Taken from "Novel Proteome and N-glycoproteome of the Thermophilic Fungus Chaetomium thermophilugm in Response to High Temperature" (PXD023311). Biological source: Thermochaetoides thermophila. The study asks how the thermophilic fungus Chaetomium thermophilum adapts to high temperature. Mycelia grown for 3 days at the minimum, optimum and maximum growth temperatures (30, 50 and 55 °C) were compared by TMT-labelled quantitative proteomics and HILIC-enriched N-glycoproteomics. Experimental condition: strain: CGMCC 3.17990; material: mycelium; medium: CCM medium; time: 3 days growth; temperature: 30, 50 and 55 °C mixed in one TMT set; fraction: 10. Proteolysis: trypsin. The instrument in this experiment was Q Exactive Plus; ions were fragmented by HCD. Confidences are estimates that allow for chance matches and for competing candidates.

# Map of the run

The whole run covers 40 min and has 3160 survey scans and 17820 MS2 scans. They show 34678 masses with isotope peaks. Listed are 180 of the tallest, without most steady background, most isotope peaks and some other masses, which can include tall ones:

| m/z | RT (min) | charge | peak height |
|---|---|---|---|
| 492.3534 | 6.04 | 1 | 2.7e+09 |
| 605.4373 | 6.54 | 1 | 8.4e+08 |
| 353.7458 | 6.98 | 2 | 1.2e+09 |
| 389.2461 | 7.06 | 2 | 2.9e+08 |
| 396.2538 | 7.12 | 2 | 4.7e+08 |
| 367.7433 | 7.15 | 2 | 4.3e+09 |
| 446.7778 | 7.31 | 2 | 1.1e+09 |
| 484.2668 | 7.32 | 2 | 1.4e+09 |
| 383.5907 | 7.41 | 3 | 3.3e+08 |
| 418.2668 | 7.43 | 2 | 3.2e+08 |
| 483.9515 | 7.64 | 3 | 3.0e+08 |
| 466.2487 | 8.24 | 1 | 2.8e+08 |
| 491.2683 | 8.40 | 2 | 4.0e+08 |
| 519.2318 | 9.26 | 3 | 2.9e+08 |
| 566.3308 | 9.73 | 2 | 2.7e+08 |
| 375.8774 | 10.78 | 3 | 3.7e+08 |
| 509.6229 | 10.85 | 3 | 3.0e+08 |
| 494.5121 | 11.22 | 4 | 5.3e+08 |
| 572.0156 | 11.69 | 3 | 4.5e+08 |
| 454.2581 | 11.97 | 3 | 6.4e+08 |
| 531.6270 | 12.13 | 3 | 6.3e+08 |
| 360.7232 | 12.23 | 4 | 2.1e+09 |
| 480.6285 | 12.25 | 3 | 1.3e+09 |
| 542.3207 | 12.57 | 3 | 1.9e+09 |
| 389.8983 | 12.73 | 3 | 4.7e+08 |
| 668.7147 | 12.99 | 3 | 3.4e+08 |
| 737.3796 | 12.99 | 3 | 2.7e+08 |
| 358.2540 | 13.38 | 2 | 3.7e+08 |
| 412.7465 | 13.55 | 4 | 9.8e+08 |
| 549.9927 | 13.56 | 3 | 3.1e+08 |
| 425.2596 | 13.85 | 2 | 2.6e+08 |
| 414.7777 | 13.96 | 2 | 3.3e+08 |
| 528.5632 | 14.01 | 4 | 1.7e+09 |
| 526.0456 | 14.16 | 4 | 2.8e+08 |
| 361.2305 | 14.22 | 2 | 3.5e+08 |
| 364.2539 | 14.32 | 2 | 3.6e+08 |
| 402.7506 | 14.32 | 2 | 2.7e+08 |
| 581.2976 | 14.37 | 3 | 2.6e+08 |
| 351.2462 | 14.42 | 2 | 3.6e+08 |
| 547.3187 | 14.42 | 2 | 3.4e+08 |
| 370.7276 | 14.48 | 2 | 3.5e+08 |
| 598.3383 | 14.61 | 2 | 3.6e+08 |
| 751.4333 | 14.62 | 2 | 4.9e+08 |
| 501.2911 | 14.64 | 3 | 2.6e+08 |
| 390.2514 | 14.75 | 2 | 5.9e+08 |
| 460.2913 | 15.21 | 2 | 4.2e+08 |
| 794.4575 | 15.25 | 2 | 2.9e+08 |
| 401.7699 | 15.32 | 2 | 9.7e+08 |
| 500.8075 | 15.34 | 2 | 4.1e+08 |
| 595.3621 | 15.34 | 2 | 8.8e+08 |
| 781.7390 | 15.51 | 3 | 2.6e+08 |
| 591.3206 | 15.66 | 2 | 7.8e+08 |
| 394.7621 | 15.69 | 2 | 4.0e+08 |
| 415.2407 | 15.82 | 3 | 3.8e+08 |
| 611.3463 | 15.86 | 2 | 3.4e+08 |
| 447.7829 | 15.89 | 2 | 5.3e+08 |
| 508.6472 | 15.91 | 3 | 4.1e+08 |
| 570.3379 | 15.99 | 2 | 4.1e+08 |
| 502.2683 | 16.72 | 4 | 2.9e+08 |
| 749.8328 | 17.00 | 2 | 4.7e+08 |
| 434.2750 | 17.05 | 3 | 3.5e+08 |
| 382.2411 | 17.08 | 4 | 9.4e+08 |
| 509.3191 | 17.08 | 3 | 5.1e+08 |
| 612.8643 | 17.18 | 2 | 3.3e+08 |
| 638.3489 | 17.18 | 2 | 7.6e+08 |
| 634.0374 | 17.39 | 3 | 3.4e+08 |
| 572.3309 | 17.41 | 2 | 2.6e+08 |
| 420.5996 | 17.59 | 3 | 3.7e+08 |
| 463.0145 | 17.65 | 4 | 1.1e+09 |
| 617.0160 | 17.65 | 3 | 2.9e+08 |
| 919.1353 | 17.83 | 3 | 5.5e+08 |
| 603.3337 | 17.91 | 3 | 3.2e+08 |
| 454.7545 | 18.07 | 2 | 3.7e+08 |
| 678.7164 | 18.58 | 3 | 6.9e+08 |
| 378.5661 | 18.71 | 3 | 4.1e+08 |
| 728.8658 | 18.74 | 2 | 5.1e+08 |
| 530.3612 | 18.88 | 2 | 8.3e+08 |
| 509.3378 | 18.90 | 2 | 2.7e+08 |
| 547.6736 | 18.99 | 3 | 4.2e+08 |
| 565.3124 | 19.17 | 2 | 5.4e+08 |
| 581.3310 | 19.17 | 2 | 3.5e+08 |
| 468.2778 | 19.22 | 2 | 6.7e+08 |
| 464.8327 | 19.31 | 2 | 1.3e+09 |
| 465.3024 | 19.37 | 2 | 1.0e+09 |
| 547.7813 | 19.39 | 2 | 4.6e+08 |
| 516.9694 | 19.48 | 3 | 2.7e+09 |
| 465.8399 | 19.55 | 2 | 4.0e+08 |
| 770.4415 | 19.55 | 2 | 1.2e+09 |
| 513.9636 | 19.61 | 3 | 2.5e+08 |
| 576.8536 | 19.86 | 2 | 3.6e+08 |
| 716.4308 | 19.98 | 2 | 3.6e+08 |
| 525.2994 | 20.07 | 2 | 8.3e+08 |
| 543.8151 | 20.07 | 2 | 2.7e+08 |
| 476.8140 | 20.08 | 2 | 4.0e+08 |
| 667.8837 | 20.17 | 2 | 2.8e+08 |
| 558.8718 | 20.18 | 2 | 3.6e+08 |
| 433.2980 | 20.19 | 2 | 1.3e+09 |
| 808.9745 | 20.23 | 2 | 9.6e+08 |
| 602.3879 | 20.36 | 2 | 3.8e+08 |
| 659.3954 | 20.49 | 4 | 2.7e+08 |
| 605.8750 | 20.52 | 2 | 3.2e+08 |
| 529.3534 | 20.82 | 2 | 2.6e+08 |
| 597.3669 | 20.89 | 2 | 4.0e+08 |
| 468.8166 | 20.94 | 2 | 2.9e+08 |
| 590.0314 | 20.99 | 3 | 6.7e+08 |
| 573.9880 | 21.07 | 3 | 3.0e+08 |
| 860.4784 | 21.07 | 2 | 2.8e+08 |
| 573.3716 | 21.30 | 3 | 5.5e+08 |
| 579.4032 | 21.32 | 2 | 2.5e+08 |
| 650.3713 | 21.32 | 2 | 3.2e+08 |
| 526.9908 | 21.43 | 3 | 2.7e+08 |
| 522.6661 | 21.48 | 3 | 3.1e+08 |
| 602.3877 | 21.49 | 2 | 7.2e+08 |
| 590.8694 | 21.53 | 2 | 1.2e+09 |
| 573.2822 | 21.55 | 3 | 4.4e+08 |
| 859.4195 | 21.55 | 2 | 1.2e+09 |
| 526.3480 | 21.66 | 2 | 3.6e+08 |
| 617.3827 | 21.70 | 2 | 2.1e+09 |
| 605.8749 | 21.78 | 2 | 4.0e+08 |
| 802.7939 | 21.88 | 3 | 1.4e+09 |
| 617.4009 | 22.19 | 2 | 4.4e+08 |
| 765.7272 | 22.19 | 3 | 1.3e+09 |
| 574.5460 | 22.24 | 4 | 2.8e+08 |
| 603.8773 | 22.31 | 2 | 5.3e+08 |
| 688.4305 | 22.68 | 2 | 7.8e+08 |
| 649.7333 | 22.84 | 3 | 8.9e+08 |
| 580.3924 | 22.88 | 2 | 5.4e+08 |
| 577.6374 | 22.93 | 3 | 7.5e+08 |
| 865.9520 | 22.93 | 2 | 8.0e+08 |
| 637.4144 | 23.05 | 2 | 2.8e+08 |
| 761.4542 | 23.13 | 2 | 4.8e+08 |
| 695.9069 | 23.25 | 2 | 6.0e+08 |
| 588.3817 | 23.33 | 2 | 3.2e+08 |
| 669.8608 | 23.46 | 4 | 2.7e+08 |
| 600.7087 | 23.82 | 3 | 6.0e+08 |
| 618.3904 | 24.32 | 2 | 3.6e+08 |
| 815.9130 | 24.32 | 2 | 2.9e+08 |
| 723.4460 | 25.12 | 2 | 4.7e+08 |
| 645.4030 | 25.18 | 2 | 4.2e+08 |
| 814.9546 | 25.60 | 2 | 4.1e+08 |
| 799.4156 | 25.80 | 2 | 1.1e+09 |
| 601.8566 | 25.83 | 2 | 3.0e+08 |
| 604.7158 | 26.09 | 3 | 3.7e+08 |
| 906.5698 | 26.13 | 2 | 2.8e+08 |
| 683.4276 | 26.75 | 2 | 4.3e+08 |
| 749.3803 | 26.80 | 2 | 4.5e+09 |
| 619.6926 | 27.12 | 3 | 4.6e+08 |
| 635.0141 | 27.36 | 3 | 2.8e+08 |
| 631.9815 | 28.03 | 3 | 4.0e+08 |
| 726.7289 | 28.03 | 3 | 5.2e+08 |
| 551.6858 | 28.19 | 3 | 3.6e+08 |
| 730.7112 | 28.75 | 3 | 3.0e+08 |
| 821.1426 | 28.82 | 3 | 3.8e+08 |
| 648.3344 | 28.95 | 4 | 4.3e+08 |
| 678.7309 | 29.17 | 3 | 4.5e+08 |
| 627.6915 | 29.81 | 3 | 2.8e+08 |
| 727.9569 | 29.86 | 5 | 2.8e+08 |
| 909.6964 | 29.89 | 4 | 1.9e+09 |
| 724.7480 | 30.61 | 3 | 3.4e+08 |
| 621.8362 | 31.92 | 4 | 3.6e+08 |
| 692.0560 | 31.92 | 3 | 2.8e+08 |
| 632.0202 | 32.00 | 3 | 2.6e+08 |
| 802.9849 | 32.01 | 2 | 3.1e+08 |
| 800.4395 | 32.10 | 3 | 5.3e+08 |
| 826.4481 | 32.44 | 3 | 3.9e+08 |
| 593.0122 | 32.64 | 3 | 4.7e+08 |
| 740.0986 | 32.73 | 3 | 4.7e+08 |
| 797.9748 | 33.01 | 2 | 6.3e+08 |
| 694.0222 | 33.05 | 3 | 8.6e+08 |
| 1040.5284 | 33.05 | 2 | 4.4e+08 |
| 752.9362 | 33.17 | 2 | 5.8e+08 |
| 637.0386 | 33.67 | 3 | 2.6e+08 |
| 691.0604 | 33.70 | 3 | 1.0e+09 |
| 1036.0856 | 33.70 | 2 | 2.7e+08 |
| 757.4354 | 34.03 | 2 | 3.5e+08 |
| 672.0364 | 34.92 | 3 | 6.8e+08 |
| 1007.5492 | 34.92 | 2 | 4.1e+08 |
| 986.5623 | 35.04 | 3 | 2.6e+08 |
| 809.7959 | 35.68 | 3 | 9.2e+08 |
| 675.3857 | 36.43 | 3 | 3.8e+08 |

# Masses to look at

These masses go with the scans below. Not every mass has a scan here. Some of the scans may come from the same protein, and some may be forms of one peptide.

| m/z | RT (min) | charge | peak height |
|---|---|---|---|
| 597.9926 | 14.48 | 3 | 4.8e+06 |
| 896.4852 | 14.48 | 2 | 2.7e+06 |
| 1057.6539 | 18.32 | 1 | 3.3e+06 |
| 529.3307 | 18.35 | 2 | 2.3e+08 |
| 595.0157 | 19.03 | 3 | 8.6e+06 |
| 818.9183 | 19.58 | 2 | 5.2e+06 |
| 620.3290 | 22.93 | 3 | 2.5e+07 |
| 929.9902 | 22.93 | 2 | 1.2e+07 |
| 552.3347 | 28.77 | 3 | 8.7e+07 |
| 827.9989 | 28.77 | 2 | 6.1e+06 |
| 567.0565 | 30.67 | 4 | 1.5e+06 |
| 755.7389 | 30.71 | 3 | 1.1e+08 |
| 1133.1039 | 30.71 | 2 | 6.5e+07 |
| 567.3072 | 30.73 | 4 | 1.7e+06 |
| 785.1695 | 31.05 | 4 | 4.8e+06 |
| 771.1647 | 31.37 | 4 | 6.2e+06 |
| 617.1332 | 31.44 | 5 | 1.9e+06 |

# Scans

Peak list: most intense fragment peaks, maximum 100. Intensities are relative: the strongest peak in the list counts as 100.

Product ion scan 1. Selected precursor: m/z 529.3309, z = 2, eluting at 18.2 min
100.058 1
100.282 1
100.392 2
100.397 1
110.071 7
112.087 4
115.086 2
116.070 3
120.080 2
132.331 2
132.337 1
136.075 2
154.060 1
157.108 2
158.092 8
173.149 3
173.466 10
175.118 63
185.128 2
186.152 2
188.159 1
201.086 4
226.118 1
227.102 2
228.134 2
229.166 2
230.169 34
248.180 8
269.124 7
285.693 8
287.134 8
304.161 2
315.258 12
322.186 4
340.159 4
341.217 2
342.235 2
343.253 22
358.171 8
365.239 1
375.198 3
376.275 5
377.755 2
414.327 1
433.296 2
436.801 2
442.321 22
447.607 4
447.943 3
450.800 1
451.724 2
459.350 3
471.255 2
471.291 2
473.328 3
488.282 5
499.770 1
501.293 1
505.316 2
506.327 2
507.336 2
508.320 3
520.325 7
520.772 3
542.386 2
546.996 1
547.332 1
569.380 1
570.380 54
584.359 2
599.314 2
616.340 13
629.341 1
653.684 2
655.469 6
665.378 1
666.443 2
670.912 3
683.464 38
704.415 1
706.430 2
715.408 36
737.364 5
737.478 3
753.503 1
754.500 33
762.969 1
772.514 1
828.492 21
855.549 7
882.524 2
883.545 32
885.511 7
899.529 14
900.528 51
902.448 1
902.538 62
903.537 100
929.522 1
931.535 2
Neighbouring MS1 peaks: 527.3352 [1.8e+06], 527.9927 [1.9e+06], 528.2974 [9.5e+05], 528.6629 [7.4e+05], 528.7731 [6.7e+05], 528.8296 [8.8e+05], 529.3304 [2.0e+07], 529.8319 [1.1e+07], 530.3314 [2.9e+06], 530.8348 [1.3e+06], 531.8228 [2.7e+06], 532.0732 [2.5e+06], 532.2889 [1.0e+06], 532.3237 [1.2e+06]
Assignments: {"175.12": "y1+ +R", "304.16": "y2+ +E", "375.20": "y3+ +A", "488.28": "y4+ +I", "616.34": "y5+ +Q", "715.41": "y6+ +V", "343.25": "b1+ +(tmt)-L", "442.32": "b2+ +V", "570.38": "b3+ +Q", "683.46": "b4+ +I", "754.50": "b5+ +A", "883.55": "b6+ +E", "157.11": "y1-H2O+", "158.09": "y1-NH3+", "287.13": "y2-NH3+", "358.17": "y3-NH3+", "471.26": "y4-NH3+", "599.31": "y5-NH3+", "666.44": "b4-NH3+", "737.48": "b5-NH3+", "315.26": "a1+", "414.33": "a2+", "542.39": "a3+", "655.47": "a4+", "855.55": "a6+", "520.33": "precursor-H2O++", "185.13": "internal IA", "201.09": "internal AE", "228.13": "internal VQ", "341.22": "internal VQI", "112.09": "R-NH3 immonium", "230.17": "tag ion"}
Best candidate: (tmt)-LVQIAER, 99%
From: Putative thiamin pyrophosphate binding protein (CTHT_0021400, G0S3I7, Chaetomium thermophilum)

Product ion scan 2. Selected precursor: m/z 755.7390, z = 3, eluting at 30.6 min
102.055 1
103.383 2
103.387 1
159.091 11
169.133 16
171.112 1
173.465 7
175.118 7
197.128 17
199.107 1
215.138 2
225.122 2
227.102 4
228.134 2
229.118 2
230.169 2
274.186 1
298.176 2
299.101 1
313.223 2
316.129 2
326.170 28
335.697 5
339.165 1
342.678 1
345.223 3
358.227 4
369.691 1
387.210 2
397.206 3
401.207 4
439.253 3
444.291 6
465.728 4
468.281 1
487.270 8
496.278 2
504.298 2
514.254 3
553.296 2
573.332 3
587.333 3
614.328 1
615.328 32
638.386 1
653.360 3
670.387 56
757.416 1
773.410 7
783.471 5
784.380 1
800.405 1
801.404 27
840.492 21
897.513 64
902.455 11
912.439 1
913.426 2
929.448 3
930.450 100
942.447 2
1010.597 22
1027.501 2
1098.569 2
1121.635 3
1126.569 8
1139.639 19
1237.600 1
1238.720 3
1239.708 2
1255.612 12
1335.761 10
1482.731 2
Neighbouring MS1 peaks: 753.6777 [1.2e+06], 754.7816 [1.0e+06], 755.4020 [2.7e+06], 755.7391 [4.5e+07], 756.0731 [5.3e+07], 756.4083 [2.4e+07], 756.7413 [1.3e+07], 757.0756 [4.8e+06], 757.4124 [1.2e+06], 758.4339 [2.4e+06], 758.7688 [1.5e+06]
Assignments: {"175.12": "y1+ +R", "274.19": "y2+ +V", "345.22": "y3+ +A", "444.29": "y4+ +V", "573.33": "y5+ +E", "670.39": "y6+ +P", "335.70": "y6++", "783.47": "y7+ +L", "840.49": "y8+ +G", "897.51": "y9+ +G", "1010.60": "y10+ +L", "1139.64": "y11+ +E", "1335.76": "y13+ +PV", "358.23": "b1+ +(tmt)-Q", "487.27": "b2+ +E", "615.33": "b3+ +Q", "801.40": "b4+ +W", "930.45": "b5+ +E", "1027.50": "b6+ +P", "1126.57": "b7+ +V", "1255.61": "b8+ +E", "1482.73": "b11+ +LGG", "653.36": "y6-NH3+", "1121.64": "y11-H2O+", "784.38": "b4-NH3+", "912.44": "b5-H2O+", "913.43": "b5-NH3+", "1237.60": "b8-H2O+", "587.33": "a3+", "773.41": "a4+", "902.46": "a5+", "1098.57": "a7+", "169.13": "internal PV-CO", "171.11": "internal LG", "197.13": "internal PV", "199.11": "internal EP-CO", "227.10": "internal EP", "228.13": "internal LGG", "229.12": "internal VE", "316.13": "internal WE", "326.17": "internal EPV", "397.21": "internal GLPE", "439.25": "internal PVEL", "496.28": "internal PVELG", "553.30": "internal PVELGG", "102.06": "E immonium", "159.09": "W immonium", "230.17": "tag ion"}
Best candidate: (tmt)-QEQWEPVELGGLPEVAVR, 99%
From: Putative thiamin pyrophosphate binding protein (CTHT_0021400, G0S3I7, Chaetomium thermophilum)

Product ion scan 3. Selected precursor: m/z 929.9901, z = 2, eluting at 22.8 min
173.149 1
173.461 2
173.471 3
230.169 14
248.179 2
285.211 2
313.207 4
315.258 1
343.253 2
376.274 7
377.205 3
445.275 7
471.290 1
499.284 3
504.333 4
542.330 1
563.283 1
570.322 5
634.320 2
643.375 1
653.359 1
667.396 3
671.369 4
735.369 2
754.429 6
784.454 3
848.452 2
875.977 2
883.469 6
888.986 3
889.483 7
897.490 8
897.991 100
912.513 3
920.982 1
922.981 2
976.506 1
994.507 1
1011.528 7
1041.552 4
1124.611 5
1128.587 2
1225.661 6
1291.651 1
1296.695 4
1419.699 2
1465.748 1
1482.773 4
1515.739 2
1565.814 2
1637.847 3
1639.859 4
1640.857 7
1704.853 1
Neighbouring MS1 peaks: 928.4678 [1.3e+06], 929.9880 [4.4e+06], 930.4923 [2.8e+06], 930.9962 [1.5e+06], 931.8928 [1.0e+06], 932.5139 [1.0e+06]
Assignments: {"376.27": "y1+ +K(tmt)", "504.33": "y2+ +Q", "667.40": "y3+ +Y", "754.43": "y4+ +S", "883.47": "y5+ +E", "1011.53": "y6+ +Q", "1124.61": "y7+ +L", "1225.66": "y8+ +T", "1296.70": "y9+ +A", "1482.77": "y10+ +W", "377.21": "b1+ +(tmt)-M(ox)", "563.28": "b2+ +W", "634.32": "b3+ +A", "735.37": "b4+ +T", "848.45": "b5+ +L", "976.51": "b6+ +Q", "994.51": "y6-NH3+", "1465.75": "y10-NH3+", "499.28": "b2-CH4SO+", "570.32": "b3-CH4SO+", "671.37": "b4-CH4SO+", "784.45": "b5-CH4SO+", "912.51": "b6-CH4SO+", "1041.55": "b7-CH4SO+", "1128.59": "b8-CH4SO+", "1291.65": "b9-CH4SO+", "1419.70": "b10-CH4SO+", "897.99": "precursor-CH4SO++", "920.98": "precursor-H2O++", "230.17": "tag ion"}
Best candidate: (tmt)-M(ox)WATLQESYQK(tmt), 99%
From: Putative thiamin pyrophosphate binding protein (CTHT_0021400, G0S3I7, Chaetomium thermophilum)

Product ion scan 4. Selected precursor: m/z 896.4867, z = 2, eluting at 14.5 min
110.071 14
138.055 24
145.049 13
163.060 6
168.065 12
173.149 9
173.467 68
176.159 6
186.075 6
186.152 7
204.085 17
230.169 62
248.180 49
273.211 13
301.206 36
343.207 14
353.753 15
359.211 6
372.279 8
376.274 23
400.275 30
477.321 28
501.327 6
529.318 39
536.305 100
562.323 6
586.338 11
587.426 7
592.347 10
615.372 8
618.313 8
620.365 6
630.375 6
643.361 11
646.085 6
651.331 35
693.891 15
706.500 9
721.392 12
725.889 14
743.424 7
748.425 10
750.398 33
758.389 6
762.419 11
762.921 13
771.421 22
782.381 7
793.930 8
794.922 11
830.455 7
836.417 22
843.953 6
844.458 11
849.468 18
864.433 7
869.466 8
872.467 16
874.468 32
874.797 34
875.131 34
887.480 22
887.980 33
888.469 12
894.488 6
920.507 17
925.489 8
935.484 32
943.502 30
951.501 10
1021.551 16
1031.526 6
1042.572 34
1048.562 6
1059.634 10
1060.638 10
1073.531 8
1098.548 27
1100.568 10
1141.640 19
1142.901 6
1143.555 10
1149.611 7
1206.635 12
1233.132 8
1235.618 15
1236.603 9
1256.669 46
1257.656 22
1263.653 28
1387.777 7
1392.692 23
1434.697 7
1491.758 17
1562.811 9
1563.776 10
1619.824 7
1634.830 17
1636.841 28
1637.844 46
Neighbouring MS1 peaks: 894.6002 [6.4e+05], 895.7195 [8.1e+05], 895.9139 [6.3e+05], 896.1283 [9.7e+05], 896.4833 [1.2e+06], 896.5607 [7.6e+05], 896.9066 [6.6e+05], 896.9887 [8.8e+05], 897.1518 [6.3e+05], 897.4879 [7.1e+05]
Assignments: {"376.27": "y1+ +K(tmt)", "536.31": "y2+ +C(cam)", "651.33": "y3+ +D", "750.40": "y4+ +V", "849.47": "y5+ +V", "920.51": "y6+ +A", "1021.55": "y7+ +T", "1149.61": "y8+ +Q", "1206.64": "y9+ +G", "1263.65": "y10+ +G", "1392.69": "y11+ +Q(deam)", "1491.76": "y12+ +V", "301.21": "b1+ +(tmt)-A", "400.28": "b2+ +V", "529.32": "b3+ +Q(deam)", "586.34": "b4+ +G", "643.36": "b5+ +G", "771.42": "b6+ +Q", "872.47": "b7+ +T", "943.50": "b8+ +A", "1042.57": "b9+ +V", "1141.64": "b10+ +V", "1256.67": "b11+ +D", "925.49": "b8-H2O+", "273.21": "a1+", "372.28": "a2+", "501.33": "a3+", "743.42": "a6+", "887.48": "precursor-H2O++", "887.98": "precursor-NH3++", "230.17": "tag ion"}
Best candidate: (tmt)-AVQ(deam)GGQTAVVDC(cam)K(tmt), 99%
From: Putative thiamin pyrophosphate binding protein (CTHT_0021400, G0S3I7, Chaetomium thermophilum)

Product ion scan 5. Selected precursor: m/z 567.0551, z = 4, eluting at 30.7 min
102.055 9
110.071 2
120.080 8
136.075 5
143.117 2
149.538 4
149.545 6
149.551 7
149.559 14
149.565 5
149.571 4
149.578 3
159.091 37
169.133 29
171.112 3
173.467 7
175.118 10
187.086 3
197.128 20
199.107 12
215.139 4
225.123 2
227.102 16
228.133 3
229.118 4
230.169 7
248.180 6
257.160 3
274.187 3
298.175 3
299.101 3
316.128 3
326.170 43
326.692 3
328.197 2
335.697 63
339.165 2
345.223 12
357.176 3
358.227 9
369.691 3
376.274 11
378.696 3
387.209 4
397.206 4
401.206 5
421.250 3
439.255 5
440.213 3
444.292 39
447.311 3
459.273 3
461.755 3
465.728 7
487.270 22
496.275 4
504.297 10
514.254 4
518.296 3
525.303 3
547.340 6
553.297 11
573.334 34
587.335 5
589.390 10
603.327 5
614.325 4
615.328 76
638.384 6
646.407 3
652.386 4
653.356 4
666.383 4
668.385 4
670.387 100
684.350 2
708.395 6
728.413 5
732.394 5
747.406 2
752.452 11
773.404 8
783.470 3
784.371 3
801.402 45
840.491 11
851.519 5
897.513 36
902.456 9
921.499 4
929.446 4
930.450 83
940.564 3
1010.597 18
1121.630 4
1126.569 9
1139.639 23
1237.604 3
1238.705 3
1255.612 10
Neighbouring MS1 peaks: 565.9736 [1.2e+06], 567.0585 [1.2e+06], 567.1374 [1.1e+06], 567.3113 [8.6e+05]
Same neutral mass as scan 2, at another charge and at about the same time. Shared peaks include scan 2's y5+, y6+, y6++, y7+, y8+, y9+, y10+ and y11+.
Assignments: {"175.12": "y1+ +R", "274.19": "y2+ +V", "345.22": "y3+ +A", "444.29": "y4+ +V", "573.33": "y5+ +E", "670.39": "y6+ +P", "335.70": "y6++", "783.47": "y7+ +L", "840.49": "y8+ +G", "897.51": "y9+ +G", "1010.60": "y10+ +L", "1139.64": "y11+ +E", "1238.71": "y12+ +V", "668.39": "y13++ +P", "358.23": "b1+ +(tmt)-Q", "487.27": "b2+ +E", "615.33": "b3+ +Q", "801.40": "b4+ +W", "930.45": "b5+ +E", "1126.57": "b7+ +PV", "1255.61": "b8+ +E", "257.16": "y2-NH3+", "328.20": "y3-NH3+", "653.36": "y6-NH3+", "326.69": "y6-H2O++", "1121.63": "y11-H2O+", "1237.60": "b8-H2O+", "459.27": "a2+", "587.34": "a3+", "902.46": "a5+", "143.12": "internal LG-CO", "169.13": "internal PV-CO", "171.11": "internal LG", "197.13": "internal PV", "199.11": "internal EP-CO", "227.10": "internal EP", "228.13": "internal LGG", "229.12": "internal VE", "316.13": "internal WE", "326.17": "internal EPV", "357.18": "internal ELGG", "397.21": "internal GLPE", "439.26": "internal PVEL", "496.28": "internal PVELG", "553.30": "internal PVELGG", "102.06": "E immonium", "159.09": "W immonium", "230.17": "tag ion"}
Best candidate: (tmt)-QEQWEPVELGGLPEVAVR, 99%
From: Putative thiamin pyrophosphate binding protein (CTHT_0021400, G0S3I7, Chaetomium thermophilum)

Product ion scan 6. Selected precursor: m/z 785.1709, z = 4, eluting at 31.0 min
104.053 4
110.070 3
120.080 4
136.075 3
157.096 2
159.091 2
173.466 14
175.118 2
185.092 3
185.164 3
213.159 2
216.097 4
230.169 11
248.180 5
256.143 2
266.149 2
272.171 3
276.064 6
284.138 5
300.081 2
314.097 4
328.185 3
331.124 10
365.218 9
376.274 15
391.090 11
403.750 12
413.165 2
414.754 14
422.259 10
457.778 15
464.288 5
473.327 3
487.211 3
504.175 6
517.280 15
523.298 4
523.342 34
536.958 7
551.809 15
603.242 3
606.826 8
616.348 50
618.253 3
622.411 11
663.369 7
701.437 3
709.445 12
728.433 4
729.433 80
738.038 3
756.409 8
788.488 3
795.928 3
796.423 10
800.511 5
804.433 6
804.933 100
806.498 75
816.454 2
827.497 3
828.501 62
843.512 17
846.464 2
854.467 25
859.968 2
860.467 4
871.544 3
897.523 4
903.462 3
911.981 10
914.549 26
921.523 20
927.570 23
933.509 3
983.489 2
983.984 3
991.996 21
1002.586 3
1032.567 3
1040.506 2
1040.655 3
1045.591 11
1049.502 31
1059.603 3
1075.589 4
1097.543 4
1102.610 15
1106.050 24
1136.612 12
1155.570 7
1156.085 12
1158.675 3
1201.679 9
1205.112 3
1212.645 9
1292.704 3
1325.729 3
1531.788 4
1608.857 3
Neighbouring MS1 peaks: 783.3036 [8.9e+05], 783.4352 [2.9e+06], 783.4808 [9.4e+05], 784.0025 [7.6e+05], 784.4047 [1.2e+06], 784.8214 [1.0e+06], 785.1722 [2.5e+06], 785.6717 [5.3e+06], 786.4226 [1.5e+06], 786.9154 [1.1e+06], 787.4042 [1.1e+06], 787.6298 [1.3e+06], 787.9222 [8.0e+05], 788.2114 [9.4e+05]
Assignments: {"175.12": "y1+ +R", "272.17": "y2+ +P", "1212.65": "y7+", "606.83": "y7++", "1325.73": "y8+ +I", "663.37": "y8++", "756.41": "y9++ +W", "1608.86": "y10+ +P", "804.93": "y10++", "536.96": "y10+++", "854.47": "y11++ +V", "911.98": "y12++ +D", "992.00": "y13++ +C(cam)", "1049.50": "y14++ +D", "1106.05": "y15++ +L", "1205.11": "y17++ +VV", "517.28": "b3+ +(tmt)-TAD", "616.35": "b4+ +V", "729.43": "b5+ +I", "828.50": "b6+ +V", "927.57": "b7+ +V", "1040.66": "b8+ +L", "795.93": "y10-H2O++", "796.42": "y10-NH3++", "903.46": "y12-NH3++", "983.49": "y13-NH3++", "1040.51": "y14-H2O++", "1097.54": "y15-NH3++", "701.44": "a5+", "800.51": "a6+", "185.16": "internal VI-CO", "213.16": "internal VI", "256.14": "internal PW-CO", "276.06": "internal DC(cam)", "284.14": "internal PW", "328.19": "internal DVI", "391.09": "internal DC(cam)D", "504.18": "internal LDC(cam)D", "110.07": "H immonium", "159.09": "W immonium", "230.17": "tag ion", "983.98": "y13-NH3++ M+1"}
Best candidate: (tmt)-TADVIVVLDC(cam)DVPWIH(cam)TQC(cam)K(tmt)PR, 35%
From: Putative thiamin pyrophosphate binding protein (CTHT_0021400, G0S3I7, Chaetomium thermophilum), if the peptide is right

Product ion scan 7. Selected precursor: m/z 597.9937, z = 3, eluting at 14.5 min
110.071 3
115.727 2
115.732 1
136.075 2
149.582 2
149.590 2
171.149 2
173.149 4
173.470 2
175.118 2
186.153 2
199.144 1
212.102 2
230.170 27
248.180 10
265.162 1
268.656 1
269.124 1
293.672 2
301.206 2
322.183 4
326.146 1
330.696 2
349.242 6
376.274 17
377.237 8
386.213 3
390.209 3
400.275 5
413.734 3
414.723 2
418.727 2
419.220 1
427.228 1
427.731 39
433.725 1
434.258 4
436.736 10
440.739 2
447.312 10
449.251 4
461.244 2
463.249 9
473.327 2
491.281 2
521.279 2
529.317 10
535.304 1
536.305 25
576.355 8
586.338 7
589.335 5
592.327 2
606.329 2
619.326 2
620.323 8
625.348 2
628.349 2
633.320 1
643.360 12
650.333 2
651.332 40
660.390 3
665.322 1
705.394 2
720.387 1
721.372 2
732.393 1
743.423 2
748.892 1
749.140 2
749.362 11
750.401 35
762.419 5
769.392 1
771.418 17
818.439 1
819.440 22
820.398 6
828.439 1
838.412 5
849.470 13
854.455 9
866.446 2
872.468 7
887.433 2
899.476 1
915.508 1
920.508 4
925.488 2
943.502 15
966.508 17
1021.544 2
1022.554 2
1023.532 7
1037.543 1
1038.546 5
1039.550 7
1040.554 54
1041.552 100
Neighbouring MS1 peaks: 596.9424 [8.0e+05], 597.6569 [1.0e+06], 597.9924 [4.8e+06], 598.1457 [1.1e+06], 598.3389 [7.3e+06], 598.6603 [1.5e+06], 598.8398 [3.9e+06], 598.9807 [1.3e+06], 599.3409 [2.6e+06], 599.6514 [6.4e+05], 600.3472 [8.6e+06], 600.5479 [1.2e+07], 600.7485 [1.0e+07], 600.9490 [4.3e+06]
The same neutral mass as scan 4, at another charge and at about the same time. Recurring here: scan 4's b8+, y1+, y2+, y3+, y4+, y5+, y6+ and y7+.
Assignments: {"376.27": "y1+ +K(tmt)", "536.31": "y2+ +C(cam)", "268.66": "y2++", "651.33": "y3+ +D", "750.40": "y4+ +V", "849.47": "y5+ +V", "920.51": "y6+ +A", "1021.54": "y7+ +T", "301.21": "b1+ +(tmt)-A", "400.28": "b2+ +V", "529.32": "b3+ +Q(deam)", "586.34": "b4+ +G", "643.36": "b5+ +G", "771.42": "b6+ +Q", "872.47": "b7+ +T", "943.50": "b8+ +A", "633.32": "y3-H2O+", "732.39": "y4-H2O+", "625.35": "b5-H2O+", "854.46": "b7-H2O+", "925.49": "b8-H2O+", "743.42": "a6+", "915.51": "a8+", "230.17": "tag ion", "1022.55": "y7+ M+1"}
Best candidate: (tmt)-AVQ(deam)GGQTAVVDC(cam)K(tmt), 99%
From: Putative thiamin pyrophosphate binding protein (CTHT_0021400, G0S3I7, Chaetomium thermophilum)

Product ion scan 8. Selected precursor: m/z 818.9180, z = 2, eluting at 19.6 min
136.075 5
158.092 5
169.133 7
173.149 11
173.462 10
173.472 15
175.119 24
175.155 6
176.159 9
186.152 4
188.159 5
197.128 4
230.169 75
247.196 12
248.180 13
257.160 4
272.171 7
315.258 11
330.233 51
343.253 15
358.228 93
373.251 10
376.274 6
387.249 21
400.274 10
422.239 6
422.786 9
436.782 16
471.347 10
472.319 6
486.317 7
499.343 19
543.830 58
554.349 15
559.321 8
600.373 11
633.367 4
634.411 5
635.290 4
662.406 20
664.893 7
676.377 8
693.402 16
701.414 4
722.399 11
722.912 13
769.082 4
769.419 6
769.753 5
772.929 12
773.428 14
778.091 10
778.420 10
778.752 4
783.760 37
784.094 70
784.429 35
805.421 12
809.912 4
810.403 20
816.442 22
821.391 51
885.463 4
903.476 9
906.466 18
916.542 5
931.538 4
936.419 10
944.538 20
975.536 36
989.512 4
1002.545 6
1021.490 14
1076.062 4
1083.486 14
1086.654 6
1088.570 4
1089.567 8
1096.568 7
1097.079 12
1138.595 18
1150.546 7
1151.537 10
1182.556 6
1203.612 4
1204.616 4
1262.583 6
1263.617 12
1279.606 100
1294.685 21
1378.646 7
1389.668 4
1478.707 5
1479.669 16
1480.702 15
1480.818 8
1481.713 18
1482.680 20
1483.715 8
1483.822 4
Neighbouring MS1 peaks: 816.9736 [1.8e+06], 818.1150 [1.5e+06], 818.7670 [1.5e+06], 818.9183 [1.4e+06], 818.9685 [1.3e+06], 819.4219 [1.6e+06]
Assignments: {"175.12": "y1+ +R", "635.29": "y5+", "821.39": "y7+ +SV", "936.42": "y8+ +D", "1083.49": "y9+ +F", "1182.56": "y10+ +V", "1279.61": "y11+ +P", "358.23": "b1+ +(tmt)-Q", "554.35": "b3+ +PV", "701.41": "b4+ +F", "816.44": "b5+ +D", "903.48": "b6+ +S", "1002.55": "b7+ +V", "1089.57": "b8+ +S", "1203.61": "b9+ +N", "158.09": "y1-NH3+", "1262.58": "y11-NH3+", "885.46": "b6-H2O+", "330.23": "a1+", "809.91": "precursor-H2O++", "810.40": "precursor-NH3++", "230.17": "tag ion", "1204.62": "b9+ M+1"}
Best candidate: (tmt)-QPVFDSVSNQMR, 99%
From: Ribose-phosphate pyrophosphokinase 1 (CTHT_0032280, G0S554, Chaetomium thermophilum)

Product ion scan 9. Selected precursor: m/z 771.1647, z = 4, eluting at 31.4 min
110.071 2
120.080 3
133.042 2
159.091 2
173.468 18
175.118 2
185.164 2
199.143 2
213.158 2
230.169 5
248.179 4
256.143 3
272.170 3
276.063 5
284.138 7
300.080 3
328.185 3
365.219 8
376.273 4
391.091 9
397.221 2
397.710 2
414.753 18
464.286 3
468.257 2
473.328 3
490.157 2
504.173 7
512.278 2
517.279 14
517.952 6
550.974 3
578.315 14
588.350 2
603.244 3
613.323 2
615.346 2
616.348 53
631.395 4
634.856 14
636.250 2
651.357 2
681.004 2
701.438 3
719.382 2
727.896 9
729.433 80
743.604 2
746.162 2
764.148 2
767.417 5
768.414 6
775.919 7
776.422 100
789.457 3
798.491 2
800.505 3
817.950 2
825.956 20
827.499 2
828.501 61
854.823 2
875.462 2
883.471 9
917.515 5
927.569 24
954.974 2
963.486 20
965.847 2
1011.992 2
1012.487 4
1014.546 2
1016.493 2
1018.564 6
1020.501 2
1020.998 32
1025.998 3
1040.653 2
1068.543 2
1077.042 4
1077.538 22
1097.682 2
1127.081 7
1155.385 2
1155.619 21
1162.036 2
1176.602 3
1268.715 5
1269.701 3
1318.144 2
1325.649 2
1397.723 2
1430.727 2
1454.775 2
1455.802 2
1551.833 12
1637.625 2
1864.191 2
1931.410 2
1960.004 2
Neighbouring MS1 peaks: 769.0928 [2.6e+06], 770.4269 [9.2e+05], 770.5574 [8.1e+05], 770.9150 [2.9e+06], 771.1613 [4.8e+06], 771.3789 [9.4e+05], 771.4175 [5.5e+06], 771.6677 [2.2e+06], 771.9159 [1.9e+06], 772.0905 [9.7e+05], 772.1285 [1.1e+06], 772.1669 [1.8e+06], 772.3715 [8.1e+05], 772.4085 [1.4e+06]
Assignments: {"175.12": "y1+ +R", "272.17": "y2+ +P", "789.46": "y4+ +C(cam)K(tmt)", "917.52": "y5+ +Q", "1018.56": "y6+ +T", "1155.62": "y7+ +H", "578.32": "y7++", "1268.72": "y8+ +I", "634.86": "y8++", "1454.78": "y9+ +W", "727.90": "y9++", "1551.83": "y10+ +P", "776.42": "y10++", "517.95": "y10+++", "825.96": "y11++ +V", "550.97": "y11+++", "883.47": "y12++ +D", "963.49": "y13++ +C(cam)", "1021.00": "y14++ +D", "681.00": "y14+++", "1077.54": "y15++ +L", "1127.08": "y16++ +V", "1176.60": "y17++ +V", "517.28": "b3+ +(tmt)-TAD", "616.35": "b4+ +V", "729.43": "b5+ +I", "828.50": "b6+ +V", "927.57": "b7+ +V", "1040.65": "b8+ +L", "1430.73": "b11+ +DC(cam)D", "719.38": "y9-NH3++", "767.42": "y10-H2O++", "954.97": "y13-NH3++", "1011.99": "y14-H2O++", "1012.49": "y14-NH3++", "1068.54": "y15-H2O++", "588.35": "a4+", "701.44": "a5+", "800.51": "a6+", "185.16": "internal VI-CO", "199.14": "internal VV", "213.16": "internal VI", "256.14": "internal PW-CO", "276.06": "internal DC(cam)", "284.14": "internal PW", "328.19": "internal DVI", "391.09": "internal DC(cam)D", "397.22": "internal PWI", "490.16": "internal DC(cam)DV", "504.17": "internal LDC(cam)D", "615.35": "internal C(cam)K(tmt)P", "110.07": "H immonium", "133.04": "C(cam) immonium", "159.09": "W immonium", "230.17": "tag ion"}
Best candidate: (tmt)-TADVIVVLDC(cam)DVPWIHTQC(cam)K(tmt)PR at M+1, 99%
From: Putative thiamin pyrophosphate binding protein (CTHT_0021400, G0S3I7, Chaetomium thermophilum)

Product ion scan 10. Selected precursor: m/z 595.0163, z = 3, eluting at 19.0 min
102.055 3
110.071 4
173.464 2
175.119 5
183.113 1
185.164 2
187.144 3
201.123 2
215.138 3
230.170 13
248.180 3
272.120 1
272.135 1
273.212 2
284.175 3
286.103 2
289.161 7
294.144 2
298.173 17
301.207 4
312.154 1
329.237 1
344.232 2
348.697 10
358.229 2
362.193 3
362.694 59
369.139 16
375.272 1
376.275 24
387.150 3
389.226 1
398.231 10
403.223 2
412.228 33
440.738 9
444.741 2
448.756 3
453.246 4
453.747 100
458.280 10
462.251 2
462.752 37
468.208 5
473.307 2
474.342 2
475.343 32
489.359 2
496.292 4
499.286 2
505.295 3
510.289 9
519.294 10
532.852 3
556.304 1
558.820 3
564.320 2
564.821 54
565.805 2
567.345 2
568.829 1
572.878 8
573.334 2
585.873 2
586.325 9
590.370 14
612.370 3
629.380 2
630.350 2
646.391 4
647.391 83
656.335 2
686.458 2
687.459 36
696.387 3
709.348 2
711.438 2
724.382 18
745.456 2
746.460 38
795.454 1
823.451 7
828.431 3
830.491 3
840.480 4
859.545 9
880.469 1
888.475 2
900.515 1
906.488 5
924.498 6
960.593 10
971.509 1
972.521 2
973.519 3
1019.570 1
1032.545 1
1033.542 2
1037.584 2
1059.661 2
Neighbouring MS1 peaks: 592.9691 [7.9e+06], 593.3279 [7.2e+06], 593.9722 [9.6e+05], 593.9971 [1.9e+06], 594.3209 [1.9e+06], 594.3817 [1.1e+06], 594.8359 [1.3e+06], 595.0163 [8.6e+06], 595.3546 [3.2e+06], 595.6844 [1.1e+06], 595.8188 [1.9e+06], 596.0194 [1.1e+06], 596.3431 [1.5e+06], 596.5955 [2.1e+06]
Assignments: {"376.28": "y1+ +K(tmt)", "475.34": "y2+ +V", "590.37": "y3+ +D", "647.39": "y4+ +G", "746.46": "y5+ +V", "859.55": "y6+ +L", "960.59": "y7+ +T", "1059.66": "y8+ +V", "329.24": "b1+ +(tmt)-V", "458.28": "b2+ +E", "298.17": "b3++ +H", "724.38": "b4+ +E", "362.69": "b4++", "823.45": "b5+ +V", "412.23": "b5++", "924.50": "b6+ +T", "462.75": "b6++", "1037.58": "b7+ +L", "519.29": "b7++", "568.83": "b8++ +V", "629.38": "y4-H2O+", "403.22": "b5-H2O++", "906.49": "b6-H2O+", "453.75": "b6-H2O++", "1019.57": "b7-H2O+", "510.29": "b7-H2O++", "567.35": "a3+", "696.39": "a4+", "795.45": "a5+", "183.11": "internal VT-H2O", "187.14": "internal TL-CO", "201.12": "internal VT", "215.14": "internal TL", "102.06": "E immonium", "110.07": "H immonium", "230.17": "tag ion"}
Best candidate: (tmt)-VEHEVTLVGDVK(tmt), 99%
From: Ribose-phosphate pyrophosphokinase 1 (CTHT_0032280, G0S554, Chaetomium thermophilum)

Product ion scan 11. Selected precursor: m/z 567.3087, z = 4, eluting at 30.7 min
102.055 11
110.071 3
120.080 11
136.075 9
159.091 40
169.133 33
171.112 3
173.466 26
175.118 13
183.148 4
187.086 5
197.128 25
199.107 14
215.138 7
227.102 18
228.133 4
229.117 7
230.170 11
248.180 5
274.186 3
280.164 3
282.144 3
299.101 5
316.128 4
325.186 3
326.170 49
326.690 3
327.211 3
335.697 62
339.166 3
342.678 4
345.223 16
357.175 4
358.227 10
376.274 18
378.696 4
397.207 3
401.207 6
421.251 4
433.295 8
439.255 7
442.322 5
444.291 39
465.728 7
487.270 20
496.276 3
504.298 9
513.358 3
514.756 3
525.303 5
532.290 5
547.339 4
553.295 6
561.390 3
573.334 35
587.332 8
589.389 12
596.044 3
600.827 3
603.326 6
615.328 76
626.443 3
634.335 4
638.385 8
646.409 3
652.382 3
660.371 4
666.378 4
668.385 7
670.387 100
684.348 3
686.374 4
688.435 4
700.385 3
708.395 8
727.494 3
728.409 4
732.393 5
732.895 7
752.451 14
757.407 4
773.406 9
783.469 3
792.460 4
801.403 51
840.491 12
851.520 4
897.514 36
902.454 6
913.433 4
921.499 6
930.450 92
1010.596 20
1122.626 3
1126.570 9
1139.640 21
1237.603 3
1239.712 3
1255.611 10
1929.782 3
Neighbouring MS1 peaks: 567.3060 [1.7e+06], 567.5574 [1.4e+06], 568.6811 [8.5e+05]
Assignments: {"175.12": "y1+ +R", "274.19": "y2+ +V", "345.22": "y3+ +A", "444.29": "y4+ +V", "573.33": "y5+ +E", "670.39": "y6+ +P", "335.70": "y6++", "783.47": "y7+ +L", "840.49": "y8+ +G", "897.51": "y9+ +G", "1010.60": "y10+ +L", "1139.64": "y11+ +E", "668.39": "y13++ +PV", "358.23": "b1+ +(tmt)-Q", "487.27": "b2+ +E", "615.33": "b3+ +Q", "801.40": "b4+ +W", "930.45": "b5+ +E", "1126.57": "b7+ +PV", "1255.61": "b8+ +E", "327.21": "y3-H2O+", "652.38": "y6-H2O+", "326.69": "y6-H2O++", "1237.60": "b8-H2O+", "587.33": "a3+", "902.45": "a5+", "169.13": "internal PV-CO", "171.11": "internal LG", "197.13": "internal PV", "199.11": "internal EP-CO", "227.10": "internal EP", "228.13": "internal LGG", "229.12": "internal VE", "316.13": "internal WE", "325.19": "internal GGLP", "326.17": "internal EPV", "357.18": "internal ELGG", "397.21": "internal GLPE", "439.26": "internal PVEL", "496.28": "internal PVELG", "553.30": "internal PVELGG", "102.06": "E immonium", "159.09": "W immonium", "230.17": "tag ion"}
Best candidate: (tmt)-QEQWEPVELGGLPEVAVR at M+1, 99%
From: Putative thiamin pyrophosphate binding protein (CTHT_0021400, G0S3I7, Chaetomium thermophilum)

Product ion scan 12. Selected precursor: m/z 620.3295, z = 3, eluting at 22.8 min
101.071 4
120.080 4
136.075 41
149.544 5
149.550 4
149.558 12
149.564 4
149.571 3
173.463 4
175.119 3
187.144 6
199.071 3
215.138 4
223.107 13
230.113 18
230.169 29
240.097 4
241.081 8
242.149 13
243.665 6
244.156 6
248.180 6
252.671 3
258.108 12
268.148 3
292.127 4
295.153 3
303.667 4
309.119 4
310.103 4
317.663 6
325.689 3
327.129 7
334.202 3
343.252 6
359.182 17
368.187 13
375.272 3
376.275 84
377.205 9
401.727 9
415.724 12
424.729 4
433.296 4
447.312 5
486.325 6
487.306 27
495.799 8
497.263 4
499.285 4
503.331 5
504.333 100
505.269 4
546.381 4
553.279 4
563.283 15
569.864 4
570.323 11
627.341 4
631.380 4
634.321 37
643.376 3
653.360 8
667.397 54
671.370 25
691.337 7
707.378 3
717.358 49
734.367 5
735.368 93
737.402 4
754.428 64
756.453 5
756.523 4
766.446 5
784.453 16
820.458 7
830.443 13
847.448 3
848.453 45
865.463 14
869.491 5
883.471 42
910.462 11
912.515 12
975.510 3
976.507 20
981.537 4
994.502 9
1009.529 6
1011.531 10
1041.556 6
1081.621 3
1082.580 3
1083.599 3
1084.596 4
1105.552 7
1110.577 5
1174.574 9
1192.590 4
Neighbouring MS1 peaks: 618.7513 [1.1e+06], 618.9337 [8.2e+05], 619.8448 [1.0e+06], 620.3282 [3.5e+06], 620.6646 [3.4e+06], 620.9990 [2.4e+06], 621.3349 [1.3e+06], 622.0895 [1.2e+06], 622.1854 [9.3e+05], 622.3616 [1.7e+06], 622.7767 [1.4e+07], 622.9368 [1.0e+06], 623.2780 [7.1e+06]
The same neutral mass as scan 3, in a different charge state and at about the same time. Shared peaks include scan 3's b5+, b6+, y1+, y2+, y3+, y4+, y5+ and y6+.
Assignments: {"376.28": "y1+ +K(tmt)", "504.33": "y2+ +Q", "252.67": "y2++", "667.40": "y3+ +Y", "334.20": "y3++", "754.43": "y4+ +S", "883.47": "y5+ +E", "1011.53": "y6+ +Q", "377.21": "b1+ +(tmt)-M(ox)", "563.28": "b2+ +W", "634.32": "b3+ +A", "735.37": "b4+ +T", "848.45": "b5+ +L", "976.51": "b6+ +Q", "1105.55": "b7+ +E", "1192.59": "b8+ +S", "486.33": "y2-H2O+", "487.31": "y2-NH3+", "244.16": "y2-NH3++", "325.69": "y3-NH3++", "737.40": "y4-NH3+", "865.46": "y5-H2O+", "994.50": "y6-NH3+", "497.26": "y6-H2O++", "499.29": "b2-CH4SO+", "570.32": "b3-CH4SO+", "671.37": "b4-CH4SO+", "717.36": "b4-H2O+", "784.45": "b5-CH4SO+", "830.44": "b5-H2O+", "912.52": "b6-CH4SO+", "1041.56": "b7-CH4SO+", "1174.57": "b8-H2O+", "707.38": "a4+", "820.46": "a5+", "187.14": "internal TL-CO", "215.14": "internal TL", "230.11": "internal QE-CO", "240.10": "internal QE-H2O", "242.15": "internal LQ", "258.11": "internal QE", "292.13": "internal YQ", "101.07": "Q immonium", "136.08": "Y immonium", "230.17": "tag ion"}
Best candidate: (tmt)-M(ox)WATLQESYQK(tmt), 99%
From: Putative thiamin pyrophosphate binding protein (CTHT_0021400, G0S3I7, Chaetomium thermophilum)

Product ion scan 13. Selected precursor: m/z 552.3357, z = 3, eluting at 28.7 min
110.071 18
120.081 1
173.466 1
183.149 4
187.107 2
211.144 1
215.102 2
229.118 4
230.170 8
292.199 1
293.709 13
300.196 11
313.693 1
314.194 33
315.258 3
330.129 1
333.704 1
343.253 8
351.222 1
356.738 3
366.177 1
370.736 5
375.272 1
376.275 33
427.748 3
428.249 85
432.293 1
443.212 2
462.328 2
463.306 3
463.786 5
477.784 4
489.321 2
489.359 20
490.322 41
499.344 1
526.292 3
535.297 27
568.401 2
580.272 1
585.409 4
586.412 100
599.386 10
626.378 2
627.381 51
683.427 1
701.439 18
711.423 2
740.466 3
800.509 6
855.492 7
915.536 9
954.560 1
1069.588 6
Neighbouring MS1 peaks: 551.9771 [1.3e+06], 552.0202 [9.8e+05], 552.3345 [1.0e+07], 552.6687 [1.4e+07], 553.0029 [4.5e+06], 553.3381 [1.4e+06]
Assignments: {"376.28": "y1+ +K(tmt)", "489.36": "y2+ +L", "586.41": "y3+ +P", "293.71": "y3++", "701.44": "y4+ +D", "351.22": "y4++", "800.51": "y5+ +V", "915.54": "y6+ +D", "343.25": "b1+ +(tmt)-I", "490.32": "b2+ +F", "627.38": "b3+ +H", "314.19": "b3++", "740.47": "b4+ +I", "370.74": "b4++", "855.49": "b5+ +D", "428.25": "b5++", "954.56": "b6+ +V", "477.78": "b6++", "1069.59": "b7+ +D", "535.30": "b7++", "568.40": "y3-H2O+", "683.43": "y4-H2O+", "526.29": "b7-H2O++", "315.26": "a1+", "462.33": "a2+", "599.39": "a3+", "183.15": "internal PL-CO", "187.11": "internal DV-CO", "211.14": "internal PL", "215.10": "internal DV", "229.12": "internal ID", "330.13": "internal DVD", "366.18": "internal HID", "443.21": "internal IDVD", "110.07": "H immonium", "120.08": "F immonium", "230.17": "tag ion"}
Best candidate: (tmt)-IFHIDVDPLK(tmt), 99%
From: Putative thiamin pyrophosphate binding protein (CTHT_0021400, G0S3I7, Chaetomium thermophilum)

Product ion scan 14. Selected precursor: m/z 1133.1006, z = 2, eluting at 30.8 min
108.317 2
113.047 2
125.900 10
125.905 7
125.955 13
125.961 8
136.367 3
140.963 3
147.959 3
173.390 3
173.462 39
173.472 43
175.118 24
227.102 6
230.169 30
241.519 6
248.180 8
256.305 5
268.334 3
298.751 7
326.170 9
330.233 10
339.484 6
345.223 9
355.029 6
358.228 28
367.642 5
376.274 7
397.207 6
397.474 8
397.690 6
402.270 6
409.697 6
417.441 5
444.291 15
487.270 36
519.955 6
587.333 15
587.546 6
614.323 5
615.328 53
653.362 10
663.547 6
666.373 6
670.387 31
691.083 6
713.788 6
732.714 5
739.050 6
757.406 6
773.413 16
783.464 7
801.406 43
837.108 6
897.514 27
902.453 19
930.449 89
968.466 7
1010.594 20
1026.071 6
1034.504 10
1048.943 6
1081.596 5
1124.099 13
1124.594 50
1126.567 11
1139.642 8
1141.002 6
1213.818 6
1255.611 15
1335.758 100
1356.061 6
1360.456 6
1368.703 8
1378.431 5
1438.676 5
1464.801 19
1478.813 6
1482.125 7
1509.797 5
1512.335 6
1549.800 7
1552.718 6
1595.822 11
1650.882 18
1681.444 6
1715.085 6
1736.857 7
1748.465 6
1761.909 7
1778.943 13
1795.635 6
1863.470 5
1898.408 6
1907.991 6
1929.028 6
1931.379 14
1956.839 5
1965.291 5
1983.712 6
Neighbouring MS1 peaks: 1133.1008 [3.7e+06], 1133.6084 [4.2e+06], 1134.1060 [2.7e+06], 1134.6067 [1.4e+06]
The same neutral mass as scan 5, in a different charge state and at about the same time. Recurring here: scan 5's y1+, y3+, y4+, y6+, y7+, y9+, y10+ and y11+.
Assignments: {"175.12": "y1+ +R", "345.22": "y3+ +AV", "444.29": "y4+ +V", "670.39": "y6+ +PE", "783.46": "y7+ +L", "897.51": "y9+ +GG", "1010.59": "y10+ +L", "1139.64": "y11+ +E", "1335.76": "y13+ +PV", "1464.80": "y14+ +E", "1650.88": "y15+ +W", "1778.94": "y16+ +Q", "1907.99": "y17+ +E", "358.23": "b1+ +(tmt)-Q", "487.27": "b2+ +E", "615.33": "b3+ +Q", "801.41": "b4+ +W", "930.45": "b5+ +E", "1126.57": "b7+ +PV", "1255.61": "b8+ +E", "1368.70": "b9+ +L", "1595.82": "b12+ +GGL", "653.36": "y6-NH3+", "1761.91": "y16-NH3+", "330.23": "a1+", "587.33": "a3+", "773.41": "a4+", "902.45": "a5+", "1124.10": "precursor-H2O++", "1124.59": "precursor-NH3++", "227.10": "internal EP", "326.17": "internal EPV", "397.21": "internal GLPE", "230.17": "tag ion"}
Best candidate: (tmt)-QEQWEPVELGGLPEVAVR, 99%
From: Putative thiamin pyrophosphate binding protein (CTHT_0021400, G0S3I7, Chaetomium thermophilum)

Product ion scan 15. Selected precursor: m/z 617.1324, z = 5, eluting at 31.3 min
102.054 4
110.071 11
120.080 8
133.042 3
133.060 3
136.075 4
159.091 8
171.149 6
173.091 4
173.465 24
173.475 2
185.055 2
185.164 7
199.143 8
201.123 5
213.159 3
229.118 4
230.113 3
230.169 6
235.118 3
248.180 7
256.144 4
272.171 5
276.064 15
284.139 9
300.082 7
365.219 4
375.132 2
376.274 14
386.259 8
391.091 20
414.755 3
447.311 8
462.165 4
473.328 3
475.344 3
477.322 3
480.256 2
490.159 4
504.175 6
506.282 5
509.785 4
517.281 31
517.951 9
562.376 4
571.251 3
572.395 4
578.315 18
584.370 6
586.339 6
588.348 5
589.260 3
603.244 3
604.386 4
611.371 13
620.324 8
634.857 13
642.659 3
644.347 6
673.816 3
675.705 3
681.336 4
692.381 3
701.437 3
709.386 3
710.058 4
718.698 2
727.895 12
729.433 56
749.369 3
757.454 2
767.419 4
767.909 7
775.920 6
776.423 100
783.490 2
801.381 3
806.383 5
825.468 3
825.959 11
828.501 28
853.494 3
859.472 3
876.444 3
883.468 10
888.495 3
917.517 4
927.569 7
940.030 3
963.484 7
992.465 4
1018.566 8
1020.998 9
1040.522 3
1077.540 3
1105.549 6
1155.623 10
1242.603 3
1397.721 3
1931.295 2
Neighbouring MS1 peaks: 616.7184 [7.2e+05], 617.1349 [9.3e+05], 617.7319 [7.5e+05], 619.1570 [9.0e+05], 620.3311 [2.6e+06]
Assignments: {"272.17": "y2+ +PR", "917.52": "y5+ +QC(cam)K(tmt)", "1018.57": "y6+ +T", "509.79": "y6++", "1155.62": "y7+ +H", "578.32": "y7++", "634.86": "y8++ +I", "727.90": "y9++ +W", "776.42": "y10++ +P", "517.95": "y10+++", "825.96": "y11++ +V", "883.47": "y12++ +D", "963.48": "y13++ +C(cam)", "642.66": "y13+++", "1021.00": "y14++ +D", "1077.54": "y15++ +L", "718.70": "y15+++", "517.28": "b3+ +(tmt)-TAD", "729.43": "b5+ +VI", "828.50": "b6+ +V", "927.57": "b7+ +V", "767.42": "y10-H2O++", "767.91": "y10-NH3++", "701.44": "a5+", "171.15": "internal VV-CO", "185.16": "internal VI-CO", "199.14": "internal VV", "201.12": "internal LD-CO", "213.16": "internal VI", "229.12": "internal LD", "230.11": "internal TQ", "256.14": "internal PW-CO", "276.06": "internal DC(cam)", "284.14": "internal PW", "375.13": "internal C(cam)DV", "391.09": "internal DC(cam)D", "480.26": "internal IHTQ", "490.16": "internal DC(cam)DV", "504.18": "internal LDC(cam)D", "110.07": "H immonium", "133.04": "C(cam) immonium", "159.09": "W immonium", "230.17": "tag ion"}
Best candidate: (tmt)-TADVIVVLDC(cam)DVPWIHTQC(cam)K(tmt)PR at M+1, 99%
From: Putative thiamin pyrophosphate binding protein (CTHT_0021400, G0S3I7, Chaetomium thermophilum)

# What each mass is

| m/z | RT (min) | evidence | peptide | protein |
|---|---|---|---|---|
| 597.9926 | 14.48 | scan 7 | (tmt)-AVQ(deam)GGQTAVVDC(cam)K(tmt) | Putative thiamin pyrophosphate binding protein (G0S3I7) |
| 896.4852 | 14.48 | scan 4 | (tmt)-AVQ(deam)GGQTAVVDC(cam)K(tmt) | Putative thiamin pyrophosphate binding protein (G0S3I7) |
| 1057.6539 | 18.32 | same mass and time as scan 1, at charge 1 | (tmt)-LVQIAER | Putative thiamin pyrophosphate binding protein (G0S3I7) |
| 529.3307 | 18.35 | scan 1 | (tmt)-LVQIAER | Putative thiamin pyrophosphate binding protein (G0S3I7) |
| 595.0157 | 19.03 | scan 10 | (tmt)-VEHEVTLVGDVK(tmt) | Ribose-phosphate pyrophosphokinase 1 (G0S554) |
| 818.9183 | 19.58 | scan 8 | (tmt)-QPVFDSVSNQMR | Ribose-phosphate pyrophosphokinase 1 (G0S554) |
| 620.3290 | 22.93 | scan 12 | (tmt)-M(ox)WATLQESYQK(tmt) | Putative thiamin pyrophosphate binding protein (G0S3I7) |
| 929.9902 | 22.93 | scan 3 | (tmt)-M(ox)WATLQESYQK(tmt) | Putative thiamin pyrophosphate binding protein (G0S3I7) |
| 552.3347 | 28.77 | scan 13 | (tmt)-IFHIDVDPLK(tmt) | Putative thiamin pyrophosphate binding protein (G0S3I7) |
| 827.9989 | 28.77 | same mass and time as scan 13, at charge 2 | (tmt)-IFHIDVDPLK(tmt) | Putative thiamin pyrophosphate binding protein (G0S3I7) |
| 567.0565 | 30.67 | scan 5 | (tmt)-QEQWEPVELGGLPEVAVR | Putative thiamin pyrophosphate binding protein (G0S3I7) |
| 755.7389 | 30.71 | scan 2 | (tmt)-QEQWEPVELGGLPEVAVR | Putative thiamin pyrophosphate binding protein (G0S3I7) |
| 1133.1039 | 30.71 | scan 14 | (tmt)-QEQWEPVELGGLPEVAVR | Putative thiamin pyrophosphate binding protein (G0S3I7) |
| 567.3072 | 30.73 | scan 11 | (tmt)-QEQWEPVELGGLPEVAVR at M+1 | Putative thiamin pyrophosphate binding protein (G0S3I7) |
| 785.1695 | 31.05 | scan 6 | (tmt)-TADVIVVLDC(cam)DVPWIH(cam)TQC(cam)K(tmt)PR (only a guess) | Putative thiamin pyrophosphate binding protein (G0S3I7), if the peptide is right |
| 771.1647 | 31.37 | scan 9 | (tmt)-TADVIVVLDC(cam)DVPWIHTQC(cam)K(tmt)PR at M+1 | Putative thiamin pyrophosphate binding protein (G0S3I7) |
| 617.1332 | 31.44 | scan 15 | (tmt)-TADVIVVLDC(cam)DVPWIHTQC(cam)K(tmt)PR at M+1 | Putative thiamin pyrophosphate binding protein (G0S3I7) |

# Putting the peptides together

- Scans 1, 2, 3, 4, 5, 7, 9, 11, 12, 13, 14 and 15: 6 peptides of Putative thiamin pyrophosphate binding protein (CTHT_0021400, G0S3I7, Chaetomium thermophilum). These scans cover residues 301-318, 389-410, 415-424, 471-481, 483-489 and 682-694 of its 699 residues. Scan 6 may belong here too.
- Scans 8 and 10: 2 peptides of Ribose-phosphate pyrophosphokinase 1 (CTHT_0032280, G0S554, Chaetomium thermophilum). These scans cover residues 222-233 and 393-404 of its 513 residues.